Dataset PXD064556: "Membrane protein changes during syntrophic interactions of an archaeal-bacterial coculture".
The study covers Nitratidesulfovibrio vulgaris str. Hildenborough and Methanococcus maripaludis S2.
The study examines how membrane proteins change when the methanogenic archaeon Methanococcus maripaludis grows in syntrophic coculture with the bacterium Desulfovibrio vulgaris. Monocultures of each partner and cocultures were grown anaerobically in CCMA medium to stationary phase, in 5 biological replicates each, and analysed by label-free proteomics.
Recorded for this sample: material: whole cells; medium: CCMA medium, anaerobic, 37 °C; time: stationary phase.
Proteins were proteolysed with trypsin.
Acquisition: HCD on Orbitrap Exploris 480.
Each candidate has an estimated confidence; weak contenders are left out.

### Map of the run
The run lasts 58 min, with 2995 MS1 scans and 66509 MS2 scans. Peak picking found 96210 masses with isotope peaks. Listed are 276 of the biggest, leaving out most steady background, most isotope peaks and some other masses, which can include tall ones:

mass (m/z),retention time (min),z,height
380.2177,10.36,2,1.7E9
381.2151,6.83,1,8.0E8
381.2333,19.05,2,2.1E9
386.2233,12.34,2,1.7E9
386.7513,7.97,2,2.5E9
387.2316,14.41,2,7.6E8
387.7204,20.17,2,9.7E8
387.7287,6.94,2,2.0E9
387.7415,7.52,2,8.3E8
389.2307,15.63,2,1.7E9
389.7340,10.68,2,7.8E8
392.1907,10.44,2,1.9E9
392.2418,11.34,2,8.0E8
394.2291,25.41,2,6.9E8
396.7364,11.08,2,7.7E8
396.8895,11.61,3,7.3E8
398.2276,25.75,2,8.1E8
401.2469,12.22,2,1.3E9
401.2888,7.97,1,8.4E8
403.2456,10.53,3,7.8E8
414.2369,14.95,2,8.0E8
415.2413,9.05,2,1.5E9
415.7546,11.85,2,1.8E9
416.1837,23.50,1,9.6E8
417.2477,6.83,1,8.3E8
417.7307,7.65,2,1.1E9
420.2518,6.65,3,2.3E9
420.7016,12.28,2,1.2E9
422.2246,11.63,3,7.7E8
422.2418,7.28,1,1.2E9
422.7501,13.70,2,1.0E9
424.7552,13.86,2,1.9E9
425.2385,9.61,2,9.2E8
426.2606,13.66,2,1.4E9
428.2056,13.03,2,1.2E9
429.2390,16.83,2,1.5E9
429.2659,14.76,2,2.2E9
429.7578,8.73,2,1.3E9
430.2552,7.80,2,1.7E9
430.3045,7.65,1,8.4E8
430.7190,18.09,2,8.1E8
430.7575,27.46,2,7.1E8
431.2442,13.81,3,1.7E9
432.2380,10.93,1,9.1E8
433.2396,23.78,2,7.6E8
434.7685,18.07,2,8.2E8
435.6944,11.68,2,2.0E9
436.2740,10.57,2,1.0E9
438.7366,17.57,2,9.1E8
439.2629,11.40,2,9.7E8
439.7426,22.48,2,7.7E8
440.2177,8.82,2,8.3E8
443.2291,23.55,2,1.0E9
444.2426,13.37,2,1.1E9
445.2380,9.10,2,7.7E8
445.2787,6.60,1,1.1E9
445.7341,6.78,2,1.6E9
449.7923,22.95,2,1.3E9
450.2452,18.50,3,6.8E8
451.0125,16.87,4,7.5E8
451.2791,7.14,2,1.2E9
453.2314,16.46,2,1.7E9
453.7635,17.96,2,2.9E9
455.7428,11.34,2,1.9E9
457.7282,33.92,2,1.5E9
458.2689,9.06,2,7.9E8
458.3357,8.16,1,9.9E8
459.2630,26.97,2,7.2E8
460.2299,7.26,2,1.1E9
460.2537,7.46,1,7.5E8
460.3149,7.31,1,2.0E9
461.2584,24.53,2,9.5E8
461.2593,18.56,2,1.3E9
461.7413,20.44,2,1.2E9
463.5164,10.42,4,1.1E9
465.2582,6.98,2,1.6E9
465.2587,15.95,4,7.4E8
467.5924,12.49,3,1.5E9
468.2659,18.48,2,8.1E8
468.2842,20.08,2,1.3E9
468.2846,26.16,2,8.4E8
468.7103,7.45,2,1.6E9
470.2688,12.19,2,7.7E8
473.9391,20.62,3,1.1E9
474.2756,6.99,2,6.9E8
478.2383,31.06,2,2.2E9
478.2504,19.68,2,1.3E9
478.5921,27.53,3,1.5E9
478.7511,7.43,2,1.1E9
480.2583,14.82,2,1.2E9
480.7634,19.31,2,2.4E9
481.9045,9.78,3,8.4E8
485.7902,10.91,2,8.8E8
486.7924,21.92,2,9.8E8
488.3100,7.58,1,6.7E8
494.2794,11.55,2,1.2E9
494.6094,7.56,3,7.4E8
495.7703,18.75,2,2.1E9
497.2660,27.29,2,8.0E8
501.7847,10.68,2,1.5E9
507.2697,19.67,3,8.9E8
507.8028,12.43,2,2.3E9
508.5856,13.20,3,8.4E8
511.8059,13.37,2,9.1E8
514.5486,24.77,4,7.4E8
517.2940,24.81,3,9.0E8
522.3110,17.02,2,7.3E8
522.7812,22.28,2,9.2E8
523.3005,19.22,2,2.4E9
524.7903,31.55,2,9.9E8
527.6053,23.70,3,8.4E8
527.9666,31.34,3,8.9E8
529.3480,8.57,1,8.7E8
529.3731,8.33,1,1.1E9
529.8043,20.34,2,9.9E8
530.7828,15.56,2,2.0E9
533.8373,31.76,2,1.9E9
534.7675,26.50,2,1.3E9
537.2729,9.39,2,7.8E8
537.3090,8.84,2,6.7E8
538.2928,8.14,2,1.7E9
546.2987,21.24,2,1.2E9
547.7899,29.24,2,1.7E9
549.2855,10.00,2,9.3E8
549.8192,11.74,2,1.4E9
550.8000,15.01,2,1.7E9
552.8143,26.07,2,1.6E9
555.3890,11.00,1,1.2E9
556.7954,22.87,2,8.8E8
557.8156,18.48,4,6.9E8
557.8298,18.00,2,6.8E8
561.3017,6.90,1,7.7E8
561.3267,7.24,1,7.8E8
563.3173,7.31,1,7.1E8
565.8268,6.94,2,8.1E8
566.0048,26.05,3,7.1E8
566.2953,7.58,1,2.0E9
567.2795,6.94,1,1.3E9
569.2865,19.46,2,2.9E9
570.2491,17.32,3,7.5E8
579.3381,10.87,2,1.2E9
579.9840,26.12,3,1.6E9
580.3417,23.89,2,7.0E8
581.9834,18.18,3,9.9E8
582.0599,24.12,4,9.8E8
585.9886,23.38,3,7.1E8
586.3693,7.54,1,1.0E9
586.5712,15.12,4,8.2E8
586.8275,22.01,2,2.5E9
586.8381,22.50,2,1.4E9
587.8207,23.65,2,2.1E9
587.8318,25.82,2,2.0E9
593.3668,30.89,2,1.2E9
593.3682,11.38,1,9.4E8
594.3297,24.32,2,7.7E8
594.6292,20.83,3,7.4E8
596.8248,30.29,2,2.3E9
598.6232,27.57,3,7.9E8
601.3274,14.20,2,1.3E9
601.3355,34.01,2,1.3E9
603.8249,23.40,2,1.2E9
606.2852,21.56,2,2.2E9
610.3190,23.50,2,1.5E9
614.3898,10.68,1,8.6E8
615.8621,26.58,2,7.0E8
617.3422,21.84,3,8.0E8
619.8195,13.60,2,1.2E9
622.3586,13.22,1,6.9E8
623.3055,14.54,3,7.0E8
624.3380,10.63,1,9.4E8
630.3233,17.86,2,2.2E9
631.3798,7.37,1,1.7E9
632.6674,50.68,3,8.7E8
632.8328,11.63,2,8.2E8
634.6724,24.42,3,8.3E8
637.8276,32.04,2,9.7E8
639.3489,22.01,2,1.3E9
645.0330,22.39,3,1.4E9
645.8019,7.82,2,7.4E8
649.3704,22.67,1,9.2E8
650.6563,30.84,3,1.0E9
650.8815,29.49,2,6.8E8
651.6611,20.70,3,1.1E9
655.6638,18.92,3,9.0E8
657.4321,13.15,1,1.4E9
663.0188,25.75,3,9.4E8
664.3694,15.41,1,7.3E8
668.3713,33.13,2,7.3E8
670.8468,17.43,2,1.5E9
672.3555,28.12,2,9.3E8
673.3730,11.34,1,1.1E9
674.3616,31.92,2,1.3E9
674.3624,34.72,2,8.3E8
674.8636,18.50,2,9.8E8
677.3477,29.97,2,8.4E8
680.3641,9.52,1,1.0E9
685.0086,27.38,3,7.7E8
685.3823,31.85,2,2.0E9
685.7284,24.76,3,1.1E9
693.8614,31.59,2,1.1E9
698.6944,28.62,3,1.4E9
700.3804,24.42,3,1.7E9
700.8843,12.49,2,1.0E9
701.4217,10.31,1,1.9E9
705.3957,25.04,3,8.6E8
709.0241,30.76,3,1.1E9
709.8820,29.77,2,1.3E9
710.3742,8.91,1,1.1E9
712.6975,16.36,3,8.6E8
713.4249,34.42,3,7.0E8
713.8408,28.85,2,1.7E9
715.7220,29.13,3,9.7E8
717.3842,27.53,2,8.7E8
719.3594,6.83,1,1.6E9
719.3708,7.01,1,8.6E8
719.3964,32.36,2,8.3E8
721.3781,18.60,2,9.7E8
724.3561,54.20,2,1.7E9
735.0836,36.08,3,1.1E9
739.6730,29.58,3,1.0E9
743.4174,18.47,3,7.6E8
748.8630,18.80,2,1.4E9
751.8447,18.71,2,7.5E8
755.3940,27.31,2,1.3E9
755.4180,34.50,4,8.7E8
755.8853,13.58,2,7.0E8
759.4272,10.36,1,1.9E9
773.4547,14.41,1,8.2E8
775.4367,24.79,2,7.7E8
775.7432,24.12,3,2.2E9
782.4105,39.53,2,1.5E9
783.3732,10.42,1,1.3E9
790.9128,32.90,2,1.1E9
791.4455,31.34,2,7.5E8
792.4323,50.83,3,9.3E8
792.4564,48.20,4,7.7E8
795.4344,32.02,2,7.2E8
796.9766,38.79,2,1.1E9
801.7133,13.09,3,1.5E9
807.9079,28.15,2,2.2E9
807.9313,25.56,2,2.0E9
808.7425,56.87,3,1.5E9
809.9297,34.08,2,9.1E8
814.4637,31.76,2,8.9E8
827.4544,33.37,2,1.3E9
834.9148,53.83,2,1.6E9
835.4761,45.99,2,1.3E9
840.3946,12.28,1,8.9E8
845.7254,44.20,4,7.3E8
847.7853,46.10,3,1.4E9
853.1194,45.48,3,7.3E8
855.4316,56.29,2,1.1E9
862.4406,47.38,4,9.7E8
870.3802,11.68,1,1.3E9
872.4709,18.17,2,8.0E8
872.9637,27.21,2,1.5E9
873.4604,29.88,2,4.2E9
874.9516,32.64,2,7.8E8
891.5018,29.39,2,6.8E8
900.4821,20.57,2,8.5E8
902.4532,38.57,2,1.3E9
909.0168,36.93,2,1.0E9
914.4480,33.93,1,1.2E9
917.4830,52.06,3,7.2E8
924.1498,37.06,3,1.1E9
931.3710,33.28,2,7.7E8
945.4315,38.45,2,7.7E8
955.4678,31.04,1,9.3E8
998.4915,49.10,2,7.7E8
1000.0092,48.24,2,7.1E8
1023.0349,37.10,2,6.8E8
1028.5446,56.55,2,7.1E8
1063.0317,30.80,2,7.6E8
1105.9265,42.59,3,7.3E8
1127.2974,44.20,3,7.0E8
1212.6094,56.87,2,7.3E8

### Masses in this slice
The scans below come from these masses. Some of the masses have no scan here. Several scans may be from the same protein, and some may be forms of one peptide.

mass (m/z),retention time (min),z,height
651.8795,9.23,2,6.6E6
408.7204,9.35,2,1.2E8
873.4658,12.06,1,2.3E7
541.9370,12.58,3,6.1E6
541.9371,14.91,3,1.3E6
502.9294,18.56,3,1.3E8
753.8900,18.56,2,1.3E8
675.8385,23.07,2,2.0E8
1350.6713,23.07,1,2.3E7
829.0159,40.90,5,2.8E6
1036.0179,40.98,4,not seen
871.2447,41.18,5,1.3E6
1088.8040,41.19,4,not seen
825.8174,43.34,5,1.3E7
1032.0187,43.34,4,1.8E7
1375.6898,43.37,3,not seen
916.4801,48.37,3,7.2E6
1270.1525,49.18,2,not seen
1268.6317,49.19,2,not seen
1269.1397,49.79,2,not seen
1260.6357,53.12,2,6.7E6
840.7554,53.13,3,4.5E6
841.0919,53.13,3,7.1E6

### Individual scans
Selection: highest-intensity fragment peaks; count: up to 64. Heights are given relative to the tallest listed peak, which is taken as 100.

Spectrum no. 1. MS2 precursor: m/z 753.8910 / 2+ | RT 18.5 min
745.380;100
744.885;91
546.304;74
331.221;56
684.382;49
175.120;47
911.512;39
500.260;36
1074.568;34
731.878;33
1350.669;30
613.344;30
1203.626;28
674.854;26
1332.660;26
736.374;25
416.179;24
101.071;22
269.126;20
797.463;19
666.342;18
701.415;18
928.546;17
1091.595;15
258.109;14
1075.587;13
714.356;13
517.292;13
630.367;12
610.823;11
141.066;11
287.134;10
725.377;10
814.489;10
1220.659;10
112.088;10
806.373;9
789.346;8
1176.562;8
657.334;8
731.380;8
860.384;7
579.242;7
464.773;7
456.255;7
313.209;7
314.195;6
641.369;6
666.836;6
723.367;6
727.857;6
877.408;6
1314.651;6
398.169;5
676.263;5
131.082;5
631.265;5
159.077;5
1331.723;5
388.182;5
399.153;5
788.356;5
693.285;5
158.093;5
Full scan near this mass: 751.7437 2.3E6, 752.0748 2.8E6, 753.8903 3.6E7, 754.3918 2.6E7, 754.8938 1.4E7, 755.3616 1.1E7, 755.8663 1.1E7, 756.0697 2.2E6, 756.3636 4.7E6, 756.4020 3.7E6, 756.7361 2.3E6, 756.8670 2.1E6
Assignment: GTQEYNLALGERR
Confidence: almost certain
Explained peaks:
101.071 → immonium Q
112.088 → immonium R-NH3
131.082 → a2
141.066 → b2-H2O
158.093 → y1-NH3
159.077 → b2
175.120 → y1
258.109 → int QE
269.126 → b3-H2O
287.134 → b3
313.209 → y2-H2O
314.195 → y2-NH3
331.221 → y2
388.182 → a4
398.169 → b4-H2O
399.153 → b4-NH3
416.179 → b4
456.255 → y8-NH3(2+)
464.773 → y8(2+)
500.260 → y4-NH3
517.292 → y4
546.304 → y9(2+)
579.242 → b5
610.823 → y10(2+)
613.344 → y5-NH3
630.367 → y5
666.342 → y11-NH3(2+)
666.836 → b12(2+)
674.854 → y11(2+)
676.263 → b6-NH3
684.382 → y6-NH3
693.285 → b6
701.415 → y6
725.377 → y12(2+)
744.885 → p-H2O(2+)
745.380 → p-NH3(2+)
788.356 → b7-H2O
789.346 → b7-NH3
797.463 → y7-NH3
806.373 → b7
814.489 → y7
860.384 → b8-NH3
877.408 → b8
911.512 → y8-NH3
928.546 → y8
1074.568 → y9-NH3
1091.595 → y9
1176.562 → b11
1203.626 → y10-NH3
1220.659 → y10
1314.651 → b12-H2O
1332.660 → b12

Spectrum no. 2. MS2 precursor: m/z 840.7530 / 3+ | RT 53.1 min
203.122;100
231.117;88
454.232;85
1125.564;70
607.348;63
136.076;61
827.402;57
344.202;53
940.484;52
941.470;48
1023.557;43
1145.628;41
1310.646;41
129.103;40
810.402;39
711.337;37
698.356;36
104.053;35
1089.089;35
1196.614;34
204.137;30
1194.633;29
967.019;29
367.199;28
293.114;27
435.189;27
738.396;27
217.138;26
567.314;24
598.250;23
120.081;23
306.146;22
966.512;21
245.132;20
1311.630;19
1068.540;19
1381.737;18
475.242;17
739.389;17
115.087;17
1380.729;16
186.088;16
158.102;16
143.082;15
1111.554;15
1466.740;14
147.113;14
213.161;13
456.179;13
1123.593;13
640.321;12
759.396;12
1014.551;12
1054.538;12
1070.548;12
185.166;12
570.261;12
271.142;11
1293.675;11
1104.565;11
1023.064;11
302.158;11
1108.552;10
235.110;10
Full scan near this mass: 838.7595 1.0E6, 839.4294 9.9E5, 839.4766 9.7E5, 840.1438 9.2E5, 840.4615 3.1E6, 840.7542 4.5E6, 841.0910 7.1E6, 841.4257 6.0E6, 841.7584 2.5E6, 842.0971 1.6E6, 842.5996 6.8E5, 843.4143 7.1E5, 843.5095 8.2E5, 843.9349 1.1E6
Assignment: AAYEYLVMLGVNAGQLEMISYGK
Confidence: highly likely
Explained peaks:
104.053 → immonium M
115.087 → a2
129.103 → y1-H2O
136.076 → immonium Y
143.082 → b2
147.113 → y1
185.166 → int LV-CO
186.088 → int NA
204.137 → y2
213.161 → int LV
217.138 → int ML-CO
235.110 → int AY
245.132 → int ML
271.142 → int GVN
293.114 → int YE
306.146 → b3
367.199 → y3
435.189 → b4
454.232 → y4
456.179 → int YEY
567.314 → y5
570.261 → a5
598.250 → b5
698.356 → y6
711.337 → b6
810.402 → b7
827.402 → y7
940.484 → y8
1054.538 → b9
1068.540 → y9
1111.554 → b10
1125.564 → y10
1310.646 → y12
1466.740 → y14
Another precursor seems to contribute: MVIMLSTLLHSVATGNLMPSYIK/3 at m/z 840.46, with b2 231.117, b3 344.202, b4 475.242, y5 607.348, y10 1123.593, y13 1380.729

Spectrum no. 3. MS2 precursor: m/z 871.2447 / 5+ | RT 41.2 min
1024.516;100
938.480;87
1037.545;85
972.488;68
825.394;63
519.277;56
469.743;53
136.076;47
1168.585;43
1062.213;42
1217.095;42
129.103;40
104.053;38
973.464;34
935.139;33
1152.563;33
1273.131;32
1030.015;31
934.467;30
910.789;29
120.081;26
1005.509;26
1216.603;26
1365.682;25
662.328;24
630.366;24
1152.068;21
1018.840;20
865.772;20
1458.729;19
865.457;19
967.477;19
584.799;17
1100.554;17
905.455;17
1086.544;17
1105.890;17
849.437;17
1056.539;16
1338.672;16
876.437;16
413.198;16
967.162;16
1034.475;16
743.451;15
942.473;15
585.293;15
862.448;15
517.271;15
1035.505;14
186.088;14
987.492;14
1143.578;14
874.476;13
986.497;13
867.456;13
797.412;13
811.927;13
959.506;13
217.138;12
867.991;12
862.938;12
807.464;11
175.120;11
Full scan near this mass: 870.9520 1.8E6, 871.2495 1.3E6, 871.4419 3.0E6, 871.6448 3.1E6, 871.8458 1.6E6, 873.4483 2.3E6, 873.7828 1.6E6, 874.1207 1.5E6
Assignment: ARAAYEYLVMLGVNAGQLEMISYGKERPAVEGHGEAAWSK
Confidence: highly likely
Explained peaks:
104.053 → immonium M
129.103 → y1-H2O
136.076 → immonium Y
186.088 → int NA
413.198 → b7(2+)
469.743 → b8(2+)
519.277 → b9(2+)
584.799 → b10(2+)
662.328 → b6
811.927 → b15(2+)
825.394 → b7
867.456 → y16-H2O(2+)
876.437 → y16(2+)
910.789 → y25(3+)
934.467 → y26(3+)
938.480 → b8
972.488 → y27(3+)
986.497 → y18(2+)
1005.509 → b27(3+)
1024.516 → y29(3+)
1030.015 → y19(2+)
1037.545 → b9
1062.213 → y30(3+)
1086.544 → y20(2+)
1105.890 → y31(3+)
1143.578 → y21-NH3(2+)
1152.068 → y21(2+)
1152.563 → y11-H2O
1168.585 → b10
1216.603 → y22(2+)
1217.095 → y22(2+) 13C
1273.131 → y23(2+)
1338.672 → b12
1365.682 → y25(2+)

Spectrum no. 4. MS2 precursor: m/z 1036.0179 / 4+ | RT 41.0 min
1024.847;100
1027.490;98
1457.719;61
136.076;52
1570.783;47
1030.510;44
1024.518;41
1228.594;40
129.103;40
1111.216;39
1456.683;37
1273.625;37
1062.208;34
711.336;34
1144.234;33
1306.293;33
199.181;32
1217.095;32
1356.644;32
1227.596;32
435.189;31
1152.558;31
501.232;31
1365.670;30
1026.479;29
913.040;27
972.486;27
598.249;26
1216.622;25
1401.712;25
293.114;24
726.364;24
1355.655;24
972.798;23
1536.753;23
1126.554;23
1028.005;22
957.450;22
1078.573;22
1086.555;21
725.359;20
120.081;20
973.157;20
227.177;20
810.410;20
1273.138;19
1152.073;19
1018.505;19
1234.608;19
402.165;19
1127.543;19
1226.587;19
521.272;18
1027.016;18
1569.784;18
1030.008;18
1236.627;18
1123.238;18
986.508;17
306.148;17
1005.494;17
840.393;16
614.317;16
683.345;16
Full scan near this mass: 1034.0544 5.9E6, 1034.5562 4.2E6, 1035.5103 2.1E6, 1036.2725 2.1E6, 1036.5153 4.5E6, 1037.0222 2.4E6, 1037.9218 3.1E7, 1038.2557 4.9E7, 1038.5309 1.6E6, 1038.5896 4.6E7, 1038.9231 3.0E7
Relative to scan 3, the neutral mass is about 211.14 Da lighter. The peaks in common include scan 3's y19(2+), y20(2+), y21(2+), y23(2+), y25(2+), y27(3+), y29(3+) and y30(3+). Moved by the same mass: that scan's b10 to 957.450 (b8 here), b12 to 1127.543 (b10 here).
Assignment: AAYEYLVM[Oxidation]LGVNAGQLEMISYGKERPAVEGHGEAAWSK
Confidence: highly likely
Explained peaks:
129.103 → y1-H2O
136.076 → immonium Y
306.148 → b3
435.189 → b4
598.249 → b5
683.345 → a6
711.336 → b6
810.410 → b7
957.450 → b8
972.486 → y27(3+)
986.508 → y18(2+)
1005.494 → y28(3+)
1024.518 → y29(3+)
1024.847 → y29(3+) 13C
1030.008 → y19(2+)
1062.208 → y30(3+)
1086.555 → y20(2+)
1111.216 → y31(3+)
1127.543 → b10
1144.234 → y32(3+)
1152.073 → y21(2+)
1152.558 → y11-H2O
1273.138 → y23(2+)
1356.644 → y25-H2O(2+)
1365.670 → y25(2+)
Another precursor seems to contribute: GDASAVLTQTVWDGFATSSR/2 at m/z 1035.00, with b5 402.165, b6 501.232, y5 521.272, b7 614.317, y7 725.359, y8 840.393, y11 1226.587

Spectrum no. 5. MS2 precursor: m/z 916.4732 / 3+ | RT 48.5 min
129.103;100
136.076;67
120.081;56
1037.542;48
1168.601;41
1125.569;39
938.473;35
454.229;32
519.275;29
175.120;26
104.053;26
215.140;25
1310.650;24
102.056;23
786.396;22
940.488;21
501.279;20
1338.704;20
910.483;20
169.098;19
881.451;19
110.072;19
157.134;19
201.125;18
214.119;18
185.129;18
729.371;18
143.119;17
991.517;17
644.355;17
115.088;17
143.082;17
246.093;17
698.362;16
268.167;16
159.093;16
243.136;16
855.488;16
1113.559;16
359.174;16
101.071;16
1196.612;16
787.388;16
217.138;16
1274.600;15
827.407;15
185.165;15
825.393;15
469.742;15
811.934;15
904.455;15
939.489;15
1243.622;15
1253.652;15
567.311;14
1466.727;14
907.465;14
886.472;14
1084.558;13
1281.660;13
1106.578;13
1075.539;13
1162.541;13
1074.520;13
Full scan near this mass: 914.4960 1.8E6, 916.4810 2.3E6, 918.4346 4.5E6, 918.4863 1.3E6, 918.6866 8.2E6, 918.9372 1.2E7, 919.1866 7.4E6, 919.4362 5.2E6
Compared with scan 2, the neutral mass is about 227.16 Da heavier. The peaks in common include that scan's y4, y5, y6, y7, y8, y10, y12 and y14. Shifted by that mass: scan 2's b5 to 825.393 (b7 here), b7 to 1037.542 (b9 here), b10 to 1338.704 (b12 here).
Assignment: ARAAYEYLVMLGVNAGQLEMISYGK
Confidence: almost certain
Explained peaks:
101.071 → immonium Q
102.056 → immonium E
104.053 → immonium M
129.103 → y1-H2O
136.076 → immonium Y
454.229 → y4
469.742 → b8(2+)
519.275 → b9(2+)
567.311 → y5
698.362 → y6
811.934 → b15(2+)
825.393 → b7
827.407 → y7
904.455 → b17(2+)
910.483 → p-H2O(3+)
938.473 → b8
940.488 → y8
1037.542 → b9
1125.569 → y10
1168.601 → b10
1196.612 → y11
1281.660 → b11
1310.650 → y12
1338.704 → b12
1466.727 → y14

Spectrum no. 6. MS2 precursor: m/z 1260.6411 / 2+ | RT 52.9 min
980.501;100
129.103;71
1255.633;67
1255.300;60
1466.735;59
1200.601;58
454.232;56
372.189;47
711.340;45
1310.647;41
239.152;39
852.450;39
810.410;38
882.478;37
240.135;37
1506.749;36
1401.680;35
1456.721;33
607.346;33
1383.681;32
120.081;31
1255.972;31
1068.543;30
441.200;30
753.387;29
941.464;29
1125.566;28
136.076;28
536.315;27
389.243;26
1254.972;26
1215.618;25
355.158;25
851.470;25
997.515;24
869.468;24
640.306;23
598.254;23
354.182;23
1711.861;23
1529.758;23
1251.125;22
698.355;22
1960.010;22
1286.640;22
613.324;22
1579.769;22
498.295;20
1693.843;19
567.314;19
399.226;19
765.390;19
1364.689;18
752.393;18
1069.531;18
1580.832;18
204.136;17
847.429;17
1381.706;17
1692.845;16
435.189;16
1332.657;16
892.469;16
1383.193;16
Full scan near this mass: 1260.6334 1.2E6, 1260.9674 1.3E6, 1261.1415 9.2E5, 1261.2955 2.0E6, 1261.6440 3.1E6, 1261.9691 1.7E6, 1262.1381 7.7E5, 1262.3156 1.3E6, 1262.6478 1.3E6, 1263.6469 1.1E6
Same neutral mass as scan 2, in a different charge state and at about the same time. Shared peaks include that scan's y2, y4, y5, y6, y9, y10, y12 and y14.
Assignment: AAYEYLVMLGVNAGQLEMISYGK
Confidence: almost certain
Explained peaks:
129.103 → y1-H2O
136.076 → immonium Y
204.136 → y2
435.189 → b4
454.232 → y4
567.314 → y5
598.254 → b5
698.355 → y6
711.340 → b6
810.410 → b7
847.429 → y16-NH3(2+)
1068.543 → y9
1125.566 → y10
1310.647 → y12
1466.735 → y14
1692.845 → y16-H2O
1693.843 → y16-H2O 13C
Another precursor seems to contribute: QKDPSTLVFTYTPVEDPAVYKDAFADFQAFLEK/3 at m/z 1260.97, with b3 372.189, y3 389.243, y5 607.346, y7 882.478, y11 1286.640, b12 1381.706, y12 1401.680

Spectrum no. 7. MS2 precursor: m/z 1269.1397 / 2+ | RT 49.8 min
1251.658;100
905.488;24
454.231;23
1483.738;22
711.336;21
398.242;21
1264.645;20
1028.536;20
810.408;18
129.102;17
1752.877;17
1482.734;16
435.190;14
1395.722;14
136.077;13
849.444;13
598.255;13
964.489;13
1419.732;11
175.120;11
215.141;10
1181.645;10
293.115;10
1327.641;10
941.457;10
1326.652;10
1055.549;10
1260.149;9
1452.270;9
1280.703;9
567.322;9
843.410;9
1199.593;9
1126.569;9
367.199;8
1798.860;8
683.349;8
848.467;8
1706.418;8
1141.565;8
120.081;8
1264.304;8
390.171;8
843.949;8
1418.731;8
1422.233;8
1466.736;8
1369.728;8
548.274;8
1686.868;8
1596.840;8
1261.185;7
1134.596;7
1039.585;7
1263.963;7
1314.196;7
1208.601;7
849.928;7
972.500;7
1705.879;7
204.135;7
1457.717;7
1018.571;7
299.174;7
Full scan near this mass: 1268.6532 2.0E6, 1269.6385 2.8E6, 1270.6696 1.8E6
Assignment: AAYEYLVMLGVNAGQLEM[Oxidation]ISYGK at M+1
Confidence: almost certain
Explained peaks:
129.102 → y1-H2O
136.077 → immonium Y
204.135 → y2
299.174 → int GQL
367.199 → y3
390.171 → int LEM[Oxidation]
435.190 → b4
454.231 → y4
567.322 → y5
598.255 → b5
683.349 → a6
711.336 → b6
810.408 → b7
941.457 → b8
1141.565 → y10
1326.652 → y12
1395.722 → b13
1418.731 → y14-CH4SO
1419.732 → y14-CH4SO 13C
1482.734 → y14
1483.738 → y14 13C

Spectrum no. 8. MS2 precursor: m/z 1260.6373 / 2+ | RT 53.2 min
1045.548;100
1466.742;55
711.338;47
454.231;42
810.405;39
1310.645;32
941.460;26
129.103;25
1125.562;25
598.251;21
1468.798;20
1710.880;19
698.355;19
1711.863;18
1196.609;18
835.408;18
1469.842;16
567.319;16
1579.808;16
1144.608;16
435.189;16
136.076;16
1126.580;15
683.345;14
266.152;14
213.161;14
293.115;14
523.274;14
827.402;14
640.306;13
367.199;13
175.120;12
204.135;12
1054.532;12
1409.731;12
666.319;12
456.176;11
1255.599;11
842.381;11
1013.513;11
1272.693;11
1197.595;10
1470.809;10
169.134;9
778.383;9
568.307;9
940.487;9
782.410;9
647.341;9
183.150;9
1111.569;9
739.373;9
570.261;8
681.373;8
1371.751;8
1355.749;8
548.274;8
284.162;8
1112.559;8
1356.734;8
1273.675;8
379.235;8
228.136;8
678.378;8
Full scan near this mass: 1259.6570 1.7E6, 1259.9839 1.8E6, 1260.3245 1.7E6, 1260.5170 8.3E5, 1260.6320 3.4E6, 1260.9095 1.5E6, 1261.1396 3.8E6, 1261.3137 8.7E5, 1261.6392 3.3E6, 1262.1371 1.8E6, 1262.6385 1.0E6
The same precursor as scan 6 and at about the same time. Shared peaks include that scan's b7, y2, y4, y5, y6, y10, y12 and y14.
Assignment: AAYEYLVMLGVNAGQLEMISYGK
Confidence: almost certain
Explained peaks:
129.103 → y1-H2O
136.076 → immonium Y
204.135 → y2
213.161 → int LV
293.115 → int YE
367.199 → y3
435.189 → b4
454.231 → y4
456.176 → int YEY
567.319 → y5
570.261 → a5
598.251 → b5
683.345 → a6
698.355 → y6
711.338 → b6
782.410 → a7
810.405 → b7
827.402 → y7
940.487 → y8
941.460 → b8
1054.532 → b9
1111.569 → b10
1125.562 → y10
1196.609 → y11
1310.645 → y12
1409.731 → y13
1466.742 → y14
1579.808 → y15
1710.880 → y16

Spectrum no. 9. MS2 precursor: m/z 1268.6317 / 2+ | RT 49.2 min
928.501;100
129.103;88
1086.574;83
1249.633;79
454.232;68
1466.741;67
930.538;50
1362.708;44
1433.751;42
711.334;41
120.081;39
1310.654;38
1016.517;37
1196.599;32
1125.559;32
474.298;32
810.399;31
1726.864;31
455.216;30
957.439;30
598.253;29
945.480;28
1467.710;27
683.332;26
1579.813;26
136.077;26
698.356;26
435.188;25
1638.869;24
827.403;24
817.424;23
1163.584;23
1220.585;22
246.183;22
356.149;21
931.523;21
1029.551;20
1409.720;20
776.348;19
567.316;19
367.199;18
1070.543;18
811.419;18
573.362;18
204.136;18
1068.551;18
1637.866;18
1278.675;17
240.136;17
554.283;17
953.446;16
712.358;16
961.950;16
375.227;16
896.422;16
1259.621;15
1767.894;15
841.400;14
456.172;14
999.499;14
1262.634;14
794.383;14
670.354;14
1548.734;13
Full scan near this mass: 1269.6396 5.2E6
Relative to scan 6, the neutral mass is about 15.98 Da heavier. Recurring here: scan 6's y2, y4, y5, y6, y9, y10, y12 and y14.
Assignment: AAYEYLVM[Oxidation]LGVNAGQLEMISYGK
Confidence: almost certain
Explained peaks:
129.103 → y1-H2O
136.077 → immonium Y
204.136 → y2
367.199 → y3
435.188 → b4
454.232 → y4
567.316 → y5
598.253 → b5
698.356 → y6
711.334 → b6
810.399 → b7
827.403 → y7
957.439 → b8
1068.551 → y9
1070.543 → b9
1125.559 → y10
1196.599 → y11
1259.621 → p-H2O(2+)
1310.654 → y12
1409.720 → y13
1466.741 → y14
1579.813 → y15
1726.864 → y16

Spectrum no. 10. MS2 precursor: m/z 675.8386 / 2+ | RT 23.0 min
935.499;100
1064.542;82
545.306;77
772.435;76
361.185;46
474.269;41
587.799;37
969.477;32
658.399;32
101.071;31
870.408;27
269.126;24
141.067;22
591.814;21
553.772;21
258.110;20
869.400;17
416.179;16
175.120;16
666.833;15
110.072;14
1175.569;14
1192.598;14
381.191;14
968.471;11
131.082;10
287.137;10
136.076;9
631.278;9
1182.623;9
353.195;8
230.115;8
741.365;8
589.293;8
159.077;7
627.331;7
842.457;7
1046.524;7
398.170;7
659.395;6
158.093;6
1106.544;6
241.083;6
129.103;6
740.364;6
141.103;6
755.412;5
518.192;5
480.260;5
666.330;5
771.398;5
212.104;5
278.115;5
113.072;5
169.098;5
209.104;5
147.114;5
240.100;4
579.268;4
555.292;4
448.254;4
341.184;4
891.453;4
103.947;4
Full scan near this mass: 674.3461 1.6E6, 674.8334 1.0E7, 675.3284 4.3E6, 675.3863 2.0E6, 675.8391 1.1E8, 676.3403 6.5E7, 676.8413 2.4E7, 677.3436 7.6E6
Against scan 1, the neutral mass is about 156.10 Da lighter. Shared peaks include scan 1's b2, b3, b4 and y1. Shifted by that mass: scan 1's y4 to 361.185 (y3 here), y5 to 474.269 (y4 here), y6 to 545.306 (y5 here), y8 to 772.435 (y7 here), y9 to 935.499 (y8 here).
Assignment: GTQEYNLALGER
Confidence: almost certain
Explained peaks:
101.071 → immonium Q
131.082 → a2
136.076 → immonium Y
141.067 → b2-H2O
158.093 → y1-NH3
159.077 → b2
175.120 → y1
212.104 → int TQ-H2O
230.115 → int TQ
240.100 → int QE-H2O
258.110 → int QE
269.126 → b3-H2O
278.115 → int YN
287.137 → b3
361.185 → y3
398.170 → b4-H2O
416.179 → b4
474.269 → y4
545.306 → y5
587.799 → y10-H2O(2+)
666.833 → p-H2O(2+)
755.412 → y7-NH3
772.435 → y7
935.499 → y8
1046.524 → y9-H2O
1064.542 → y9
1175.569 → y10-NH3
1192.598 → y10

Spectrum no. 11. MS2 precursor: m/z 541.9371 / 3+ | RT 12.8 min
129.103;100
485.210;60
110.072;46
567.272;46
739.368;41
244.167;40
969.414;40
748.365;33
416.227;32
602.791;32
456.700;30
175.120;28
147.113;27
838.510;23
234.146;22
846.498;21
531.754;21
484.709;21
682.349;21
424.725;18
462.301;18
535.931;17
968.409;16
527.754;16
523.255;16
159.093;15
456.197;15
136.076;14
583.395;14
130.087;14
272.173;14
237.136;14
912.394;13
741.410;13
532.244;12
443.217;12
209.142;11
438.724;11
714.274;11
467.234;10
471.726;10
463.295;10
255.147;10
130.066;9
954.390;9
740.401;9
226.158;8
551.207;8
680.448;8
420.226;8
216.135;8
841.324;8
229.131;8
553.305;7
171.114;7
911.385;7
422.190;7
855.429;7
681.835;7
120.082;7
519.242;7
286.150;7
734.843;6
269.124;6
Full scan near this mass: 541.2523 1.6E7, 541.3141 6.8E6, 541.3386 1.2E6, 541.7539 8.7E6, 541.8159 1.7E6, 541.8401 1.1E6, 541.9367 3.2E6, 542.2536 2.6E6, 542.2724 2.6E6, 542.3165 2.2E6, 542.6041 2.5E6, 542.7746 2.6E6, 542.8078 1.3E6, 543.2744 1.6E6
Assignment: ERPAVEGHGEAAWSK
Confidence: almost certain
Explained peaks:
110.072 → immonium H
129.103 → y1-H2O
130.087 → y1-NH3
147.113 → y1
159.093 → immonium W
216.135 → y2-H2O
234.146 → y2
269.124 → b2-NH3
286.150 → b2
420.226 → y3
438.724 → b8(2+)
443.217 → y8(2+)
467.234 → b9(2+)
471.726 → y9(2+)
531.754 → b10(2+)
535.931 → p-H2O(3+)
553.305 → b5
567.272 → b11(2+)
602.791 → b12(2+)
682.349 → b6
748.365 → y7

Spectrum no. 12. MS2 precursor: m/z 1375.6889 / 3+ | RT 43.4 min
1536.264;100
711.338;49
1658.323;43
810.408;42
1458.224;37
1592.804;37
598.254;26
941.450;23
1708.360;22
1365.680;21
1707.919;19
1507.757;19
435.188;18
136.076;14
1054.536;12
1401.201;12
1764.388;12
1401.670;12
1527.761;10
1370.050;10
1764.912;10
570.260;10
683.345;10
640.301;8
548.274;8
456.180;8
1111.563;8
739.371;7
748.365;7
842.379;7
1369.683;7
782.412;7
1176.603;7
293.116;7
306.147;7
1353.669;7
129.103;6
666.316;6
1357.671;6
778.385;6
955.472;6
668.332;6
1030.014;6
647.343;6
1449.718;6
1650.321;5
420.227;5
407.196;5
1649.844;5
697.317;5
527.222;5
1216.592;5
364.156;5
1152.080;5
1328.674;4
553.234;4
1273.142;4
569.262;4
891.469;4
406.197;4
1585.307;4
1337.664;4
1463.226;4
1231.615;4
Relative to scan 4, this peptide measures about 16.00 Da lighter. Shared peaks include scan 4's b4, b5, b6, b7, y19(2+), y21(2+), y23(2+) and y25(2+). Shifted by that mass: scan 4's b8 to 941.450, b10 to 1111.563.
Assignment: AAYEYLVMLGVNAGQLEMISYGKERPAVEGHGEAAWSK
Confidence: highly likely
Explained peaks:
129.103 → y1-H2O
136.076 → immonium Y
293.116 → int YE
306.147 → b3
364.156 → int AYE
406.197 → int EYL
407.196 → a4
420.227 → y3
435.188 → b4
456.180 → int YEY
569.262 → int YEYL
570.260 → a5
598.254 → b5
683.345 → a6
711.338 → b6
739.371 → y14-NH3(2+)
748.365 → y7
782.412 → a7
810.408 → b7
941.450 → b8
1030.014 → y19(2+)
1054.536 → b9
1111.563 → b10
1152.080 → y21(2+)
1216.592 → y22(2+)
1273.142 → y23(2+)
1328.674 → y24-NH3(2+)
1365.680 → y25(2+)
1369.683 → p-H2O(3+)
1401.201 → y26(2+)
1449.718 → y27-NH3(2+)
1458.224 → y27(2+)
1507.757 → y28(2+)
1527.761 → b28(2+)
1536.264 → y29(2+)
1592.804 → y30(2+)
1658.323 → y31(2+)
1764.388 → y33(2+)

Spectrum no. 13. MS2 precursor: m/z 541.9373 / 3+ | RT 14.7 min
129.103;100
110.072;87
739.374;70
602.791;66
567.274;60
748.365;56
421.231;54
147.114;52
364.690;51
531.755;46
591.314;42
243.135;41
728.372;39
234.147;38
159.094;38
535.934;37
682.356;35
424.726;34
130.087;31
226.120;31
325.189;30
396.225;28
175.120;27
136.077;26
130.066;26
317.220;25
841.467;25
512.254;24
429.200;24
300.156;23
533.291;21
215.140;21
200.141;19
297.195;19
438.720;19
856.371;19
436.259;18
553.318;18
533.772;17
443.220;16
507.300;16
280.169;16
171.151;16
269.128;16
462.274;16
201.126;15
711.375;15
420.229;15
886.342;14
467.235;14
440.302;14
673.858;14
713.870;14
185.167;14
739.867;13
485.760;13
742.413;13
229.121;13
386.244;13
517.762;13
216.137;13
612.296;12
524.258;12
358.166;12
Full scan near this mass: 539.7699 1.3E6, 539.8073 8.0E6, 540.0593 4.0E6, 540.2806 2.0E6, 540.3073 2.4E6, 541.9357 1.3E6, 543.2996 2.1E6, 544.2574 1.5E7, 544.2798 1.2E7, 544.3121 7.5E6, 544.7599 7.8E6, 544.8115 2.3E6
Same precursor as scan 11, but 2 min later. Recurring here: that scan's b10(2+), b11(2+), b12(2+), y1, y2, y3, y7 and y8(2+).
Assignment: ERPAVEGHGEAAWSK
Confidence: almost certain
Explained peaks:
110.072 → immonium H
129.103 → y1-H2O
130.087 → y1-NH3
147.114 → y1
159.094 → immonium W
201.126 → int VE-CO
216.137 → y2-H2O
229.121 → int VE
234.147 → y2
269.128 → b2-NH3
300.156 → int AVE
420.229 → y3
438.720 → b8(2+)
443.220 → y8(2+)
467.235 → b9(2+)
531.755 → b10(2+)
535.934 → p-H2O(3+)
553.318 → b5
567.274 → b11(2+)
602.791 → b12(2+)
612.296 → y12-H2O(2+)
682.356 → b6
739.374 → b7
748.365 → y7

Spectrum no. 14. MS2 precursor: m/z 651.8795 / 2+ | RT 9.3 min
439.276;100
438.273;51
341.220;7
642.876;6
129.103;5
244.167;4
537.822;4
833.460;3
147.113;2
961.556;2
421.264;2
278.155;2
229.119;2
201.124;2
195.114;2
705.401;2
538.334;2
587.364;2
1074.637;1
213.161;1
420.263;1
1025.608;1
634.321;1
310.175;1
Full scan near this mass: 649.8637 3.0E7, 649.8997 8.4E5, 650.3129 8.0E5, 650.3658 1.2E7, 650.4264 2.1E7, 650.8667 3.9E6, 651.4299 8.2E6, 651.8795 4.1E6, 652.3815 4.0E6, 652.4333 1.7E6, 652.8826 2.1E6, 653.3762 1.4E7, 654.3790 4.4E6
Assignment: EVLKQKAEVMK
Confidence: highly likely
Explained peaks:
129.103 → y1-H2O
147.113 → y1
201.124 → a2
229.119 → b2
278.155 → y2
537.822 → y9(2+)
587.364 → y10(2+)
642.876 → p-H2O(2+)
705.401 → y6
833.460 → y7
961.556 → y8
1025.608 → b9
1074.637 → y9

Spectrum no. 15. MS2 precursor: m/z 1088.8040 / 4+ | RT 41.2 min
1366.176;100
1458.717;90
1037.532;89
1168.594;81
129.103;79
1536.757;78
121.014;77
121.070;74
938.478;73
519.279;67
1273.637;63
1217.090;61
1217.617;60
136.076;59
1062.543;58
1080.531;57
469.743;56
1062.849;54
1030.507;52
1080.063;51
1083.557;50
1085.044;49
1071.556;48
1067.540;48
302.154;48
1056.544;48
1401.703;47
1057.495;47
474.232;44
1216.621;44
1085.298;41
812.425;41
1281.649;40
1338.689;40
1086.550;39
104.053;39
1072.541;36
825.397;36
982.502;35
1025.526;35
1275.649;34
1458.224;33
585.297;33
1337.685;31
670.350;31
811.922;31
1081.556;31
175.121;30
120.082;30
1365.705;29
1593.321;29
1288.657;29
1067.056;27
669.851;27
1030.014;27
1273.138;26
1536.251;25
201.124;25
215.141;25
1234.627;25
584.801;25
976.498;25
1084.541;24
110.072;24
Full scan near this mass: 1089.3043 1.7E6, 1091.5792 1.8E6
The same neutral mass as scan 3, in a different charge state and at about the same time. The peaks in common include scan 3's b9(2+), b10, b10(2+), b12, b15(2+), y19(2+), y20(2+) and y23(2+).
Assignment: ARAAYEYLVMLGVNAGQLEMISYGKERPAVEGHGEAAWSK
Confidence: highly likely
Explained peaks:
104.053 → immonium M
110.072 → immonium H
129.103 → y1-H2O
136.076 → immonium Y
302.154 → int MLG
469.743 → b8(2+)
474.232 → y4-NH3
519.279 → b9(2+)
584.801 → b10(2+)
585.297 → b10(2+) 13C
669.851 → b12(2+)
670.350 → b12(2+) 13C
811.922 → b15(2+)
812.425 → b15(2+) 13C
825.397 → b7
938.478 → b8
1025.526 → b19(2+)
1030.014 → y19(2+)
1030.507 → y19(2+) 13C
1037.532 → b9
1084.541 → p-NH3(4+)
1086.550 → y20(2+)
1168.594 → b10
1273.138 → y23(2+)
1273.637 → y23(2+) 13C
1281.649 → b11
1338.689 → b12
1458.224 → y27(2+)
1458.717 → y27(2+) 13C
1536.251 → y29(2+)
1536.757 → y29(2+) 13C

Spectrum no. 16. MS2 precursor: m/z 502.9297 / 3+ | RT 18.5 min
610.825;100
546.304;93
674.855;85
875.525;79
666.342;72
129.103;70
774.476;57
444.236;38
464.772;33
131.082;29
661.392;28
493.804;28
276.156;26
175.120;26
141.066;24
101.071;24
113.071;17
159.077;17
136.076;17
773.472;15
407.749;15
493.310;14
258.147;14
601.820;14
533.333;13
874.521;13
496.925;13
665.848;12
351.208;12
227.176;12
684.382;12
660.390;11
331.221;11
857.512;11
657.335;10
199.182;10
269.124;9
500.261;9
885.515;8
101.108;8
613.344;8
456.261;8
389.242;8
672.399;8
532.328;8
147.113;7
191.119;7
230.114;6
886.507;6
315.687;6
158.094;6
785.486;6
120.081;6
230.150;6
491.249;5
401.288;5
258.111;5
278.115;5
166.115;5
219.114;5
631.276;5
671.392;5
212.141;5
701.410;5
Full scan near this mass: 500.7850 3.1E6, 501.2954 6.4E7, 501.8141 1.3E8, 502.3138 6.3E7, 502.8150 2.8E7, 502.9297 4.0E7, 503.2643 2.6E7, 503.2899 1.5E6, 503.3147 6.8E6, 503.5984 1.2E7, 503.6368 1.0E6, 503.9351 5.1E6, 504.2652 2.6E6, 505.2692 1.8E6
Same neutral mass as scan 1, in a different charge state and at about the same time. Recurring here: scan 1's b2, y1, y2, y6, y8(2+), y9(2+), y10(2+) and y11(2+).
Assignment: GTQEYNLALGERR
Confidence: almost certain
Explained peaks:
101.071 → immonium Q
131.082 → a2
136.076 → immonium Y
141.066 → b2-H2O
158.094 → y1-NH3
159.077 → b2
166.115 → y2(2+)
175.120 → y1
230.114 → int TQ
258.111 → int QE
269.124 → b3-H2O
278.115 → int YN
315.687 → y5(2+)
331.221 → y2
351.208 → y6(2+)
407.749 → y7(2+)
456.261 → y8-NH3(2+)
464.772 → y8(2+)
496.925 → p-H2O(3+)
500.261 → y4-NH3
546.304 → y9(2+)
601.820 → y10-H2O(2+)
610.825 → y10(2+)
613.344 → y5-NH3
665.848 → y11-H2O(2+)
666.342 → y11-NH3(2+)
674.855 → y11(2+)
684.382 → y6-NH3
701.410 → y6
Another precursor seems to contribute: KTLQMIIR/2 at m/z 501.81, with b2 230.150, y3 401.288, y4 532.328, y5 660.390, y6 773.472, y7 874.521

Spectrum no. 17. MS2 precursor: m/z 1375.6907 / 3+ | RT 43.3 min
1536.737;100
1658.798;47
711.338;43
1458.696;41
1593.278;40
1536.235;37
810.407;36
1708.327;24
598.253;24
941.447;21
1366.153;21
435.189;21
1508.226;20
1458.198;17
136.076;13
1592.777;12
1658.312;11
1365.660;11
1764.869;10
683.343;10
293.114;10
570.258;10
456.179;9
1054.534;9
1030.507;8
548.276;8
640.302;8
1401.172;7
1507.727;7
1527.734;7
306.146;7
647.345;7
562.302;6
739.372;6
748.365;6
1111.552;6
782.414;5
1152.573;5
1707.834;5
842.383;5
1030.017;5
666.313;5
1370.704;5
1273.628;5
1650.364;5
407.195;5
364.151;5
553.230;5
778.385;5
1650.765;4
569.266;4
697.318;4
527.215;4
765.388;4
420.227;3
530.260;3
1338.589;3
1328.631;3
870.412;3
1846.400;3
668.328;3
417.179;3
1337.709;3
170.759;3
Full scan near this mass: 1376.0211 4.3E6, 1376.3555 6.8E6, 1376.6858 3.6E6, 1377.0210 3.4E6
Same precursor as scan 12 and at about the same time. Recurring here: scan 12's y19(2+), y25(2+), y26(2+), y27(2+), y28(2+), y29(2+), y30(2+) and y31(2+).
Assignment: AAYEYLVMLGVNAGQLEMISYGKERPAVEGHGEAAWSK
Confidence: highly likely
Explained peaks:
136.076 → immonium Y
293.114 → int YE
306.146 → b3
364.151 → int AYE
407.195 → a4
417.179 → b4-H2O
420.227 → y3
435.189 → b4
456.179 → int YEY
527.215 → int AYEY
562.302 → y5
569.266 → int YEYL
570.258 → a5
598.253 → b5
683.343 → a6
711.338 → b6
739.372 → y14-NH3(2+)
748.365 → y7
782.414 → a7
810.407 → b7
941.447 → b8
1030.017 → y19(2+)
1054.534 → b9
1111.552 → b10
1328.631 → y24-NH3(2+)
1365.660 → y25(2+)
1366.153 → y25(2+) 13C
1401.172 → y26(2+)
1458.198 → y27(2+)
1458.696 → y27(2+) 13C
1507.727 → y28(2+)
1508.226 → y28(2+) 13C
1527.734 → y29-NH3(2+)
1536.235 → y29(2+)
1536.737 → y29(2+) 13C
1592.777 → y30(2+)
1593.278 → y30(2+) 13C
1658.312 → y31(2+)
1707.834 → y32(2+)

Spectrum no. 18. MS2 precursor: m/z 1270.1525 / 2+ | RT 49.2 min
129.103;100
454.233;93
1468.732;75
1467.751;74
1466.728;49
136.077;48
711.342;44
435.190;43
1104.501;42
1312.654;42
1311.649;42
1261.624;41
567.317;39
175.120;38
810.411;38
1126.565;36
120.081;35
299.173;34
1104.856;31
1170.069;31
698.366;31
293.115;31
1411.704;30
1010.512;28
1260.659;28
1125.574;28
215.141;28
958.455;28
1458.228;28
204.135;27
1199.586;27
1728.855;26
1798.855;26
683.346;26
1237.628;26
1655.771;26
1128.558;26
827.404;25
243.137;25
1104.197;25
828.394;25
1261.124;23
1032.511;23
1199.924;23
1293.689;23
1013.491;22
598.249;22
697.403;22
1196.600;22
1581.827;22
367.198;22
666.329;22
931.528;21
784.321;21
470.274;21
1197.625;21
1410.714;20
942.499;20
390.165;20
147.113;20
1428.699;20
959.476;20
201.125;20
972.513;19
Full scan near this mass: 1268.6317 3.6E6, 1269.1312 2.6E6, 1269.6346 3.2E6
Assignment: AAYEYLVM[Oxidation]LGVNAGQLEMISYGK at M+3
Confidence: highly likely
Explained peaks:
129.103 → y1-H2O
136.077 → immonium Y
147.113 → y1
204.135 → y2
299.173 → int GQL
367.198 → y3
435.190 → b4
454.233 → y4
567.317 → y5
598.249 → b5
683.346 → a6
698.366 → y6
711.342 → b6
810.411 → b7
827.404 → y7
1125.574 → y10
1196.600 → y11
1411.704 → b13
1466.728 → y14
1468.732 → b14

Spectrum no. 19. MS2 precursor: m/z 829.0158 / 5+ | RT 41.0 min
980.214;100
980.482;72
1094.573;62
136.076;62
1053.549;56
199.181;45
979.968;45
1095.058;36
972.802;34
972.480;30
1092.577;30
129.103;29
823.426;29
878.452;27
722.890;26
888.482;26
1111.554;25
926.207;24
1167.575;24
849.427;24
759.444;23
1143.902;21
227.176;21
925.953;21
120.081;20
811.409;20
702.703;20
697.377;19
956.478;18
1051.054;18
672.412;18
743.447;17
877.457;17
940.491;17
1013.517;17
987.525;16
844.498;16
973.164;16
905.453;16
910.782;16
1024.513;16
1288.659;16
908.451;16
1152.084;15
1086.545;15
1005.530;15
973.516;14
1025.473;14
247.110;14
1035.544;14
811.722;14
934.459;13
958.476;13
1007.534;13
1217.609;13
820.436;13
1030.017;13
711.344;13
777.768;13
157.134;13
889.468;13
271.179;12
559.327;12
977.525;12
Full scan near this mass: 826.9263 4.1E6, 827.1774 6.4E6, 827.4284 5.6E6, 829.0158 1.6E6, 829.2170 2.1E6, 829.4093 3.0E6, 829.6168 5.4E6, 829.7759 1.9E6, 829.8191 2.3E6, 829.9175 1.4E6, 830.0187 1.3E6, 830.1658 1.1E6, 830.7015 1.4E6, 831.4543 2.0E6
Same neutral mass as scan 4, in a different charge state and at about the same time. Shared peaks include that scan's b6, y19(2+), y20(2+), y21(2+), y27(3+) and y29(3+).
Assignment: AAYEYLVM[Oxidation]LGVNAGQLEMISYGKERPAVEGHGEAAWSK
Confidence: more likely than not
Alternatives: AAYEYLVMLGVNAGQLEM[Oxidation]ISYGKERPAVEGHGEAAWSK, less likely
The fragments leave the site open.
Explained peaks, taking the likeliest candidate:
129.103 → y1-H2O
136.076 → immonium Y
711.344 → b6
811.409 → y22(3+)
910.782 → y25(3+)
934.459 → y26(3+)
972.480 → y27(3+)
1024.513 → y29(3+)
1030.017 → y19(2+)
1086.545 → y20(2+)
1152.084 → y21(2+)
1217.609 → b34(3+)
Another precursor seems to contribute: GAGISFEDRILEGPAETAIVDAVR/3 at m/z 829.44, with y5 559.327, y6 672.412, y7 743.447, y8 844.498, b12 1288.659

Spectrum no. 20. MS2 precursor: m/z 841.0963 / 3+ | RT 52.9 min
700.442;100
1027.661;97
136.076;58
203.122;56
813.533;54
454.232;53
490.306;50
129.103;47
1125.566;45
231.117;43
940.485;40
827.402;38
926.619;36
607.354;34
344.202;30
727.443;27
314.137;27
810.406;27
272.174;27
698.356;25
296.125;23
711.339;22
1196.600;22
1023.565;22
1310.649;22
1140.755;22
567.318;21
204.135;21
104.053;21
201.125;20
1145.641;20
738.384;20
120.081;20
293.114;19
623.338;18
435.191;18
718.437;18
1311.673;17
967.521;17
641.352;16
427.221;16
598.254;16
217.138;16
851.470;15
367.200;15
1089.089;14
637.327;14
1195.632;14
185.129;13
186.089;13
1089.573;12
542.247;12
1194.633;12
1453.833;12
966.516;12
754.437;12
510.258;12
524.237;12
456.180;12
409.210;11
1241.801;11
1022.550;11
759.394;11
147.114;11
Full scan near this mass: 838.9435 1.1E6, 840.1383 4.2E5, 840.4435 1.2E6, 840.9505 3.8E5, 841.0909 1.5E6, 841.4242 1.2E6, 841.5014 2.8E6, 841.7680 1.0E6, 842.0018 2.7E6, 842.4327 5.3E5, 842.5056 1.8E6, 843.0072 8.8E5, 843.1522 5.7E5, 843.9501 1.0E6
Assignment: AAYEYLVMLGVNAGQLEMISYGK at M+1
Confidence: almost certain
Explained peaks:
104.053 → immonium M
129.103 → y1-H2O
136.076 → immonium Y
147.114 → y1
204.135 → y2
344.202 → int LVM
367.200 → y3
435.191 → b4
454.232 → y4
456.180 → int YEY
567.318 → y5
598.254 → b5
698.356 → y6
711.339 → b6
810.406 → b7
827.402 → y7
940.485 → y8
1125.566 → y10
1196.600 → y11
1310.649 → y12

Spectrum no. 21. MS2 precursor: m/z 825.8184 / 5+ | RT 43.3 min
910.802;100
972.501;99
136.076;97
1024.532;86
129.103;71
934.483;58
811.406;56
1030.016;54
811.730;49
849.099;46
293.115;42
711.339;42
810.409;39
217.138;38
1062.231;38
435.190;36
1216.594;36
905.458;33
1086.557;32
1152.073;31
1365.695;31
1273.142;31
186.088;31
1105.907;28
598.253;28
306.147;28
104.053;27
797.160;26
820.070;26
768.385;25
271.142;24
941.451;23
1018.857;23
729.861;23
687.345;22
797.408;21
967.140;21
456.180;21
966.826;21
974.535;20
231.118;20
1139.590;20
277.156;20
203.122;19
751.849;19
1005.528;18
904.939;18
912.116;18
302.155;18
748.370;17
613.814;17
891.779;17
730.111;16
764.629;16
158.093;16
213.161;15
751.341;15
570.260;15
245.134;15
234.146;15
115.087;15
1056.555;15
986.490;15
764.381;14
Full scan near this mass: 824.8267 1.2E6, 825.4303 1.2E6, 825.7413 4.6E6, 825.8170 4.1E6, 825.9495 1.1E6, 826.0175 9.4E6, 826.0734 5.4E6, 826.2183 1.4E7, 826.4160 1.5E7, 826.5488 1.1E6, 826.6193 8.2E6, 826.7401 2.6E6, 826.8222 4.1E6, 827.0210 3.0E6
Same neutral mass as scan 17, in a different charge state and at about the same time. The peaks in common include that scan's b3, b4, b5, b6, b7, b8, y7 and y19(2+).
Assignment: AAYEYLVMLGVNAGQLEMISYGKERPAVEGHGEAAWSK
Confidence: highly likely
Explained peaks:
104.053 → immonium M
115.087 → a2
129.103 → y1-H2O
136.076 → immonium Y
234.146 → y2
271.142 → int GVN
302.155 → int MLG
306.147 → b3
435.190 → b4
456.180 → int YEY
570.260 → a5
598.253 → b5
711.339 → b6
748.370 → y7
768.385 → y21(3+)
810.409 → b7
811.406 → y22(3+)
849.099 → y23(3+)
891.779 → y24(3+)
910.802 → y25(3+)
934.483 → y26(3+)
941.451 → b8
986.490 → y18(2+)
1018.857 → b28(3+)
1030.016 → y19(2+)
1086.557 → y20(2+)
1105.907 → y31(3+)
1152.073 → y21(2+)
1216.594 → y22(2+)
1273.142 → y23(2+)
1365.695 → y25(2+)

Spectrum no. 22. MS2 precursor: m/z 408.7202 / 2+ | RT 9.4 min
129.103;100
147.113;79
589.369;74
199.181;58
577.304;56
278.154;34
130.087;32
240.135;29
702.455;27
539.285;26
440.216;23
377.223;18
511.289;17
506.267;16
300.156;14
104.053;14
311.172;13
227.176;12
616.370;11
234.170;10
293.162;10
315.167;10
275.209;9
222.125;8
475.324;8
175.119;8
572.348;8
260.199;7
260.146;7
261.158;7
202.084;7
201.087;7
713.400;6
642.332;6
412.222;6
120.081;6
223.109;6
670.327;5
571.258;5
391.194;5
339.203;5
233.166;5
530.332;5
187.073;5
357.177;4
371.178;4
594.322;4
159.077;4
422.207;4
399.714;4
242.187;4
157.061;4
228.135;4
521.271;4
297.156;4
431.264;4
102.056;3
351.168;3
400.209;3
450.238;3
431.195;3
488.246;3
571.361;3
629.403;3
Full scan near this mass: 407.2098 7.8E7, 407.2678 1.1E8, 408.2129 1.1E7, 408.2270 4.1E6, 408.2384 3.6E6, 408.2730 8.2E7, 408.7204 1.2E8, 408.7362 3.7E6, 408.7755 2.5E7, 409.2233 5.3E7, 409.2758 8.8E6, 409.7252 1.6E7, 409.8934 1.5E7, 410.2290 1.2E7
Relative to scan 14, this peptide measures about 486.32 Da lighter. Shared peaks include scan 14's y1 and y2. Shifted by that mass: that scan's b9 to 539.285 (b5 here).
Assignment: [Gln->pyro-Glu]-QKAEVMK
Confidence: almost certain
Explained peaks:
102.056 → immonium E
104.053 → immonium M
129.103 → y1-H2O
130.087 → y1-NH3
147.113 → y1
201.087 → int AE
222.125 → b2-H2O
223.109 → b2-NH3
240.135 → b2
260.146 → y2-H2O
278.154 → y2
293.162 → b3-H2O
300.156 → int AEV
311.172 → b3
377.223 → y3
399.714 → p-H2O(2+)
400.209 → p-NH3(2+)
412.222 → a4
422.207 → b4-H2O
431.195 → int AEVM
440.216 → b4
506.267 → y4
511.289 → a5
521.271 → b5-H2O
539.285 → b5
577.304 → y5
642.332 → a6
670.327 → b6

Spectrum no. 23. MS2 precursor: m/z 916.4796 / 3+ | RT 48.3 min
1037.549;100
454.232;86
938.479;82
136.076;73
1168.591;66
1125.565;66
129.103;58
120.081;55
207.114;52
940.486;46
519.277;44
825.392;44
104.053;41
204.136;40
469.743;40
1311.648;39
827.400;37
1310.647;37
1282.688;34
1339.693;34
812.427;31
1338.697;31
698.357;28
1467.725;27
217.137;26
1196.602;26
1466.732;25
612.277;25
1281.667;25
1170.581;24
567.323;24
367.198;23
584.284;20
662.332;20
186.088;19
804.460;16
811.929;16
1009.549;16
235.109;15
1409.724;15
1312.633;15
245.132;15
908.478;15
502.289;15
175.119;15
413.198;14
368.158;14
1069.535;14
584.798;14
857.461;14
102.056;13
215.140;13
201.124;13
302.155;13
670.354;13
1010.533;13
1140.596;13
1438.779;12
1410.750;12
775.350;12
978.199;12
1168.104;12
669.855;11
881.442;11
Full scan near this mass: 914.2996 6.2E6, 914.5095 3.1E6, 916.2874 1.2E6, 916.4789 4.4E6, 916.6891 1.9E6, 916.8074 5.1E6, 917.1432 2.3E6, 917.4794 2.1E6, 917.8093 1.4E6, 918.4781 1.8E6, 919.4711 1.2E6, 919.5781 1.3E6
Same precursor as scan 5 and at about the same time. The peaks in common include scan 5's y5, y6, y7, y8, y10, y11, y12 and y14.
Assignment: ARAAYEYLVMLGVNAGQLEMISYGK
Confidence: highly likely
Explained peaks:
102.056 → immonium E
104.053 → immonium M
129.103 → y1-H2O
136.076 → immonium Y
186.088 → int NA
201.124 → int IS
204.136 → y2
207.114 → int AY-CO
217.137 → int ML-CO
235.109 → int AY
245.132 → int ML
302.155 → int MLG
367.198 → y3
413.198 → b7(2+)
454.232 → y4
469.743 → b8(2+)
519.277 → b9(2+)
567.323 → y5
584.798 → b10(2+)
662.332 → b6
669.855 → b12(2+)
670.354 → b12(2+) 13C
698.357 → y6
811.929 → b15(2+)
812.427 → b15(2+) 13C
825.392 → b7
827.400 → y7
938.479 → b8
940.486 → y8
1009.549 → a9
1037.549 → b9
1125.565 → y10
1140.596 → a10
1168.591 → b10
1196.602 → y11
1281.667 → b11
1310.647 → y12
1311.648 → y12 13C
1338.697 → b12
1339.693 → b12 13C
1409.724 → y13
1466.732 → y14
1467.725 → y14 13C

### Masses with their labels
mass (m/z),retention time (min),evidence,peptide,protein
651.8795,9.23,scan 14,EVLKQKAEVMK,pal
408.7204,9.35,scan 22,[Gln->pyro-Glu]-QKAEVMK,pal
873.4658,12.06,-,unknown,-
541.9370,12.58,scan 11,ERPAVEGHGEAAWSK,pal
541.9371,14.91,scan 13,ERPAVEGHGEAAWSK,pal
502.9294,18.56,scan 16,GTQEYNLALGERR,pal
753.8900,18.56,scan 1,GTQEYNLALGERR,pal
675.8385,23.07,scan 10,GTQEYNLALGER,pal
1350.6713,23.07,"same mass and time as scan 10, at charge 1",GTQEYNLALGER,pal
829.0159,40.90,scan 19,AAYEYLVM[Oxidation]LGVNAGQLEMISYGKERPAVEGHGEAAWSK (site uncertain),pal
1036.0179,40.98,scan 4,AAYEYLVM[Oxidation]LGVNAGQLEMISYGKERPAVEGHGEAAWSK,pal
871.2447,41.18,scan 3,ARAAYEYLVMLGVNAGQLEMISYGKERPAVEGHGEAAWSK,pal
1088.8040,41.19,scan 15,ARAAYEYLVMLGVNAGQLEMISYGKERPAVEGHGEAAWSK,pal
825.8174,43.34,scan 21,AAYEYLVMLGVNAGQLEMISYGKERPAVEGHGEAAWSK,pal
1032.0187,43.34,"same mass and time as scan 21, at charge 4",AAYEYLVMLGVNAGQLEMISYGKERPAVEGHGEAAWSK,pal
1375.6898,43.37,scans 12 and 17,AAYEYLVMLGVNAGQLEMISYGKERPAVEGHGEAAWSK,pal
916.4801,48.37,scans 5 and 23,ARAAYEYLVMLGVNAGQLEMISYGK,pal
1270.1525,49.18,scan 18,AAYEYLVM[Oxidation]LGVNAGQLEMISYGK at M+3,pal
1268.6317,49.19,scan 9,AAYEYLVM[Oxidation]LGVNAGQLEMISYGK,pal
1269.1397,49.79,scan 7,AAYEYLVMLGVNAGQLEM[Oxidation]ISYGK at M+1,pal
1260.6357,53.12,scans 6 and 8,AAYEYLVMLGVNAGQLEMISYGK,pal
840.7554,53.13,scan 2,AAYEYLVMLGVNAGQLEMISYGK,pal
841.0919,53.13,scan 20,AAYEYLVMLGVNAGQLEMISYGK at M+1,pal

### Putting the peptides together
- Scans 1, 2, 3, 4, 5, 6, 7, 8, 9, 10, 11, 12, 13, 14, 15, 16, 17, 18, 19, 20, 21, 22 and 23: 9 peptides of Peptidoglycan-associated lipoprotein (pal, Q726K3, Nitratidesulfovibrio vulgaris). These scans cover residues 78-88 and 105-157 of its 167 residues.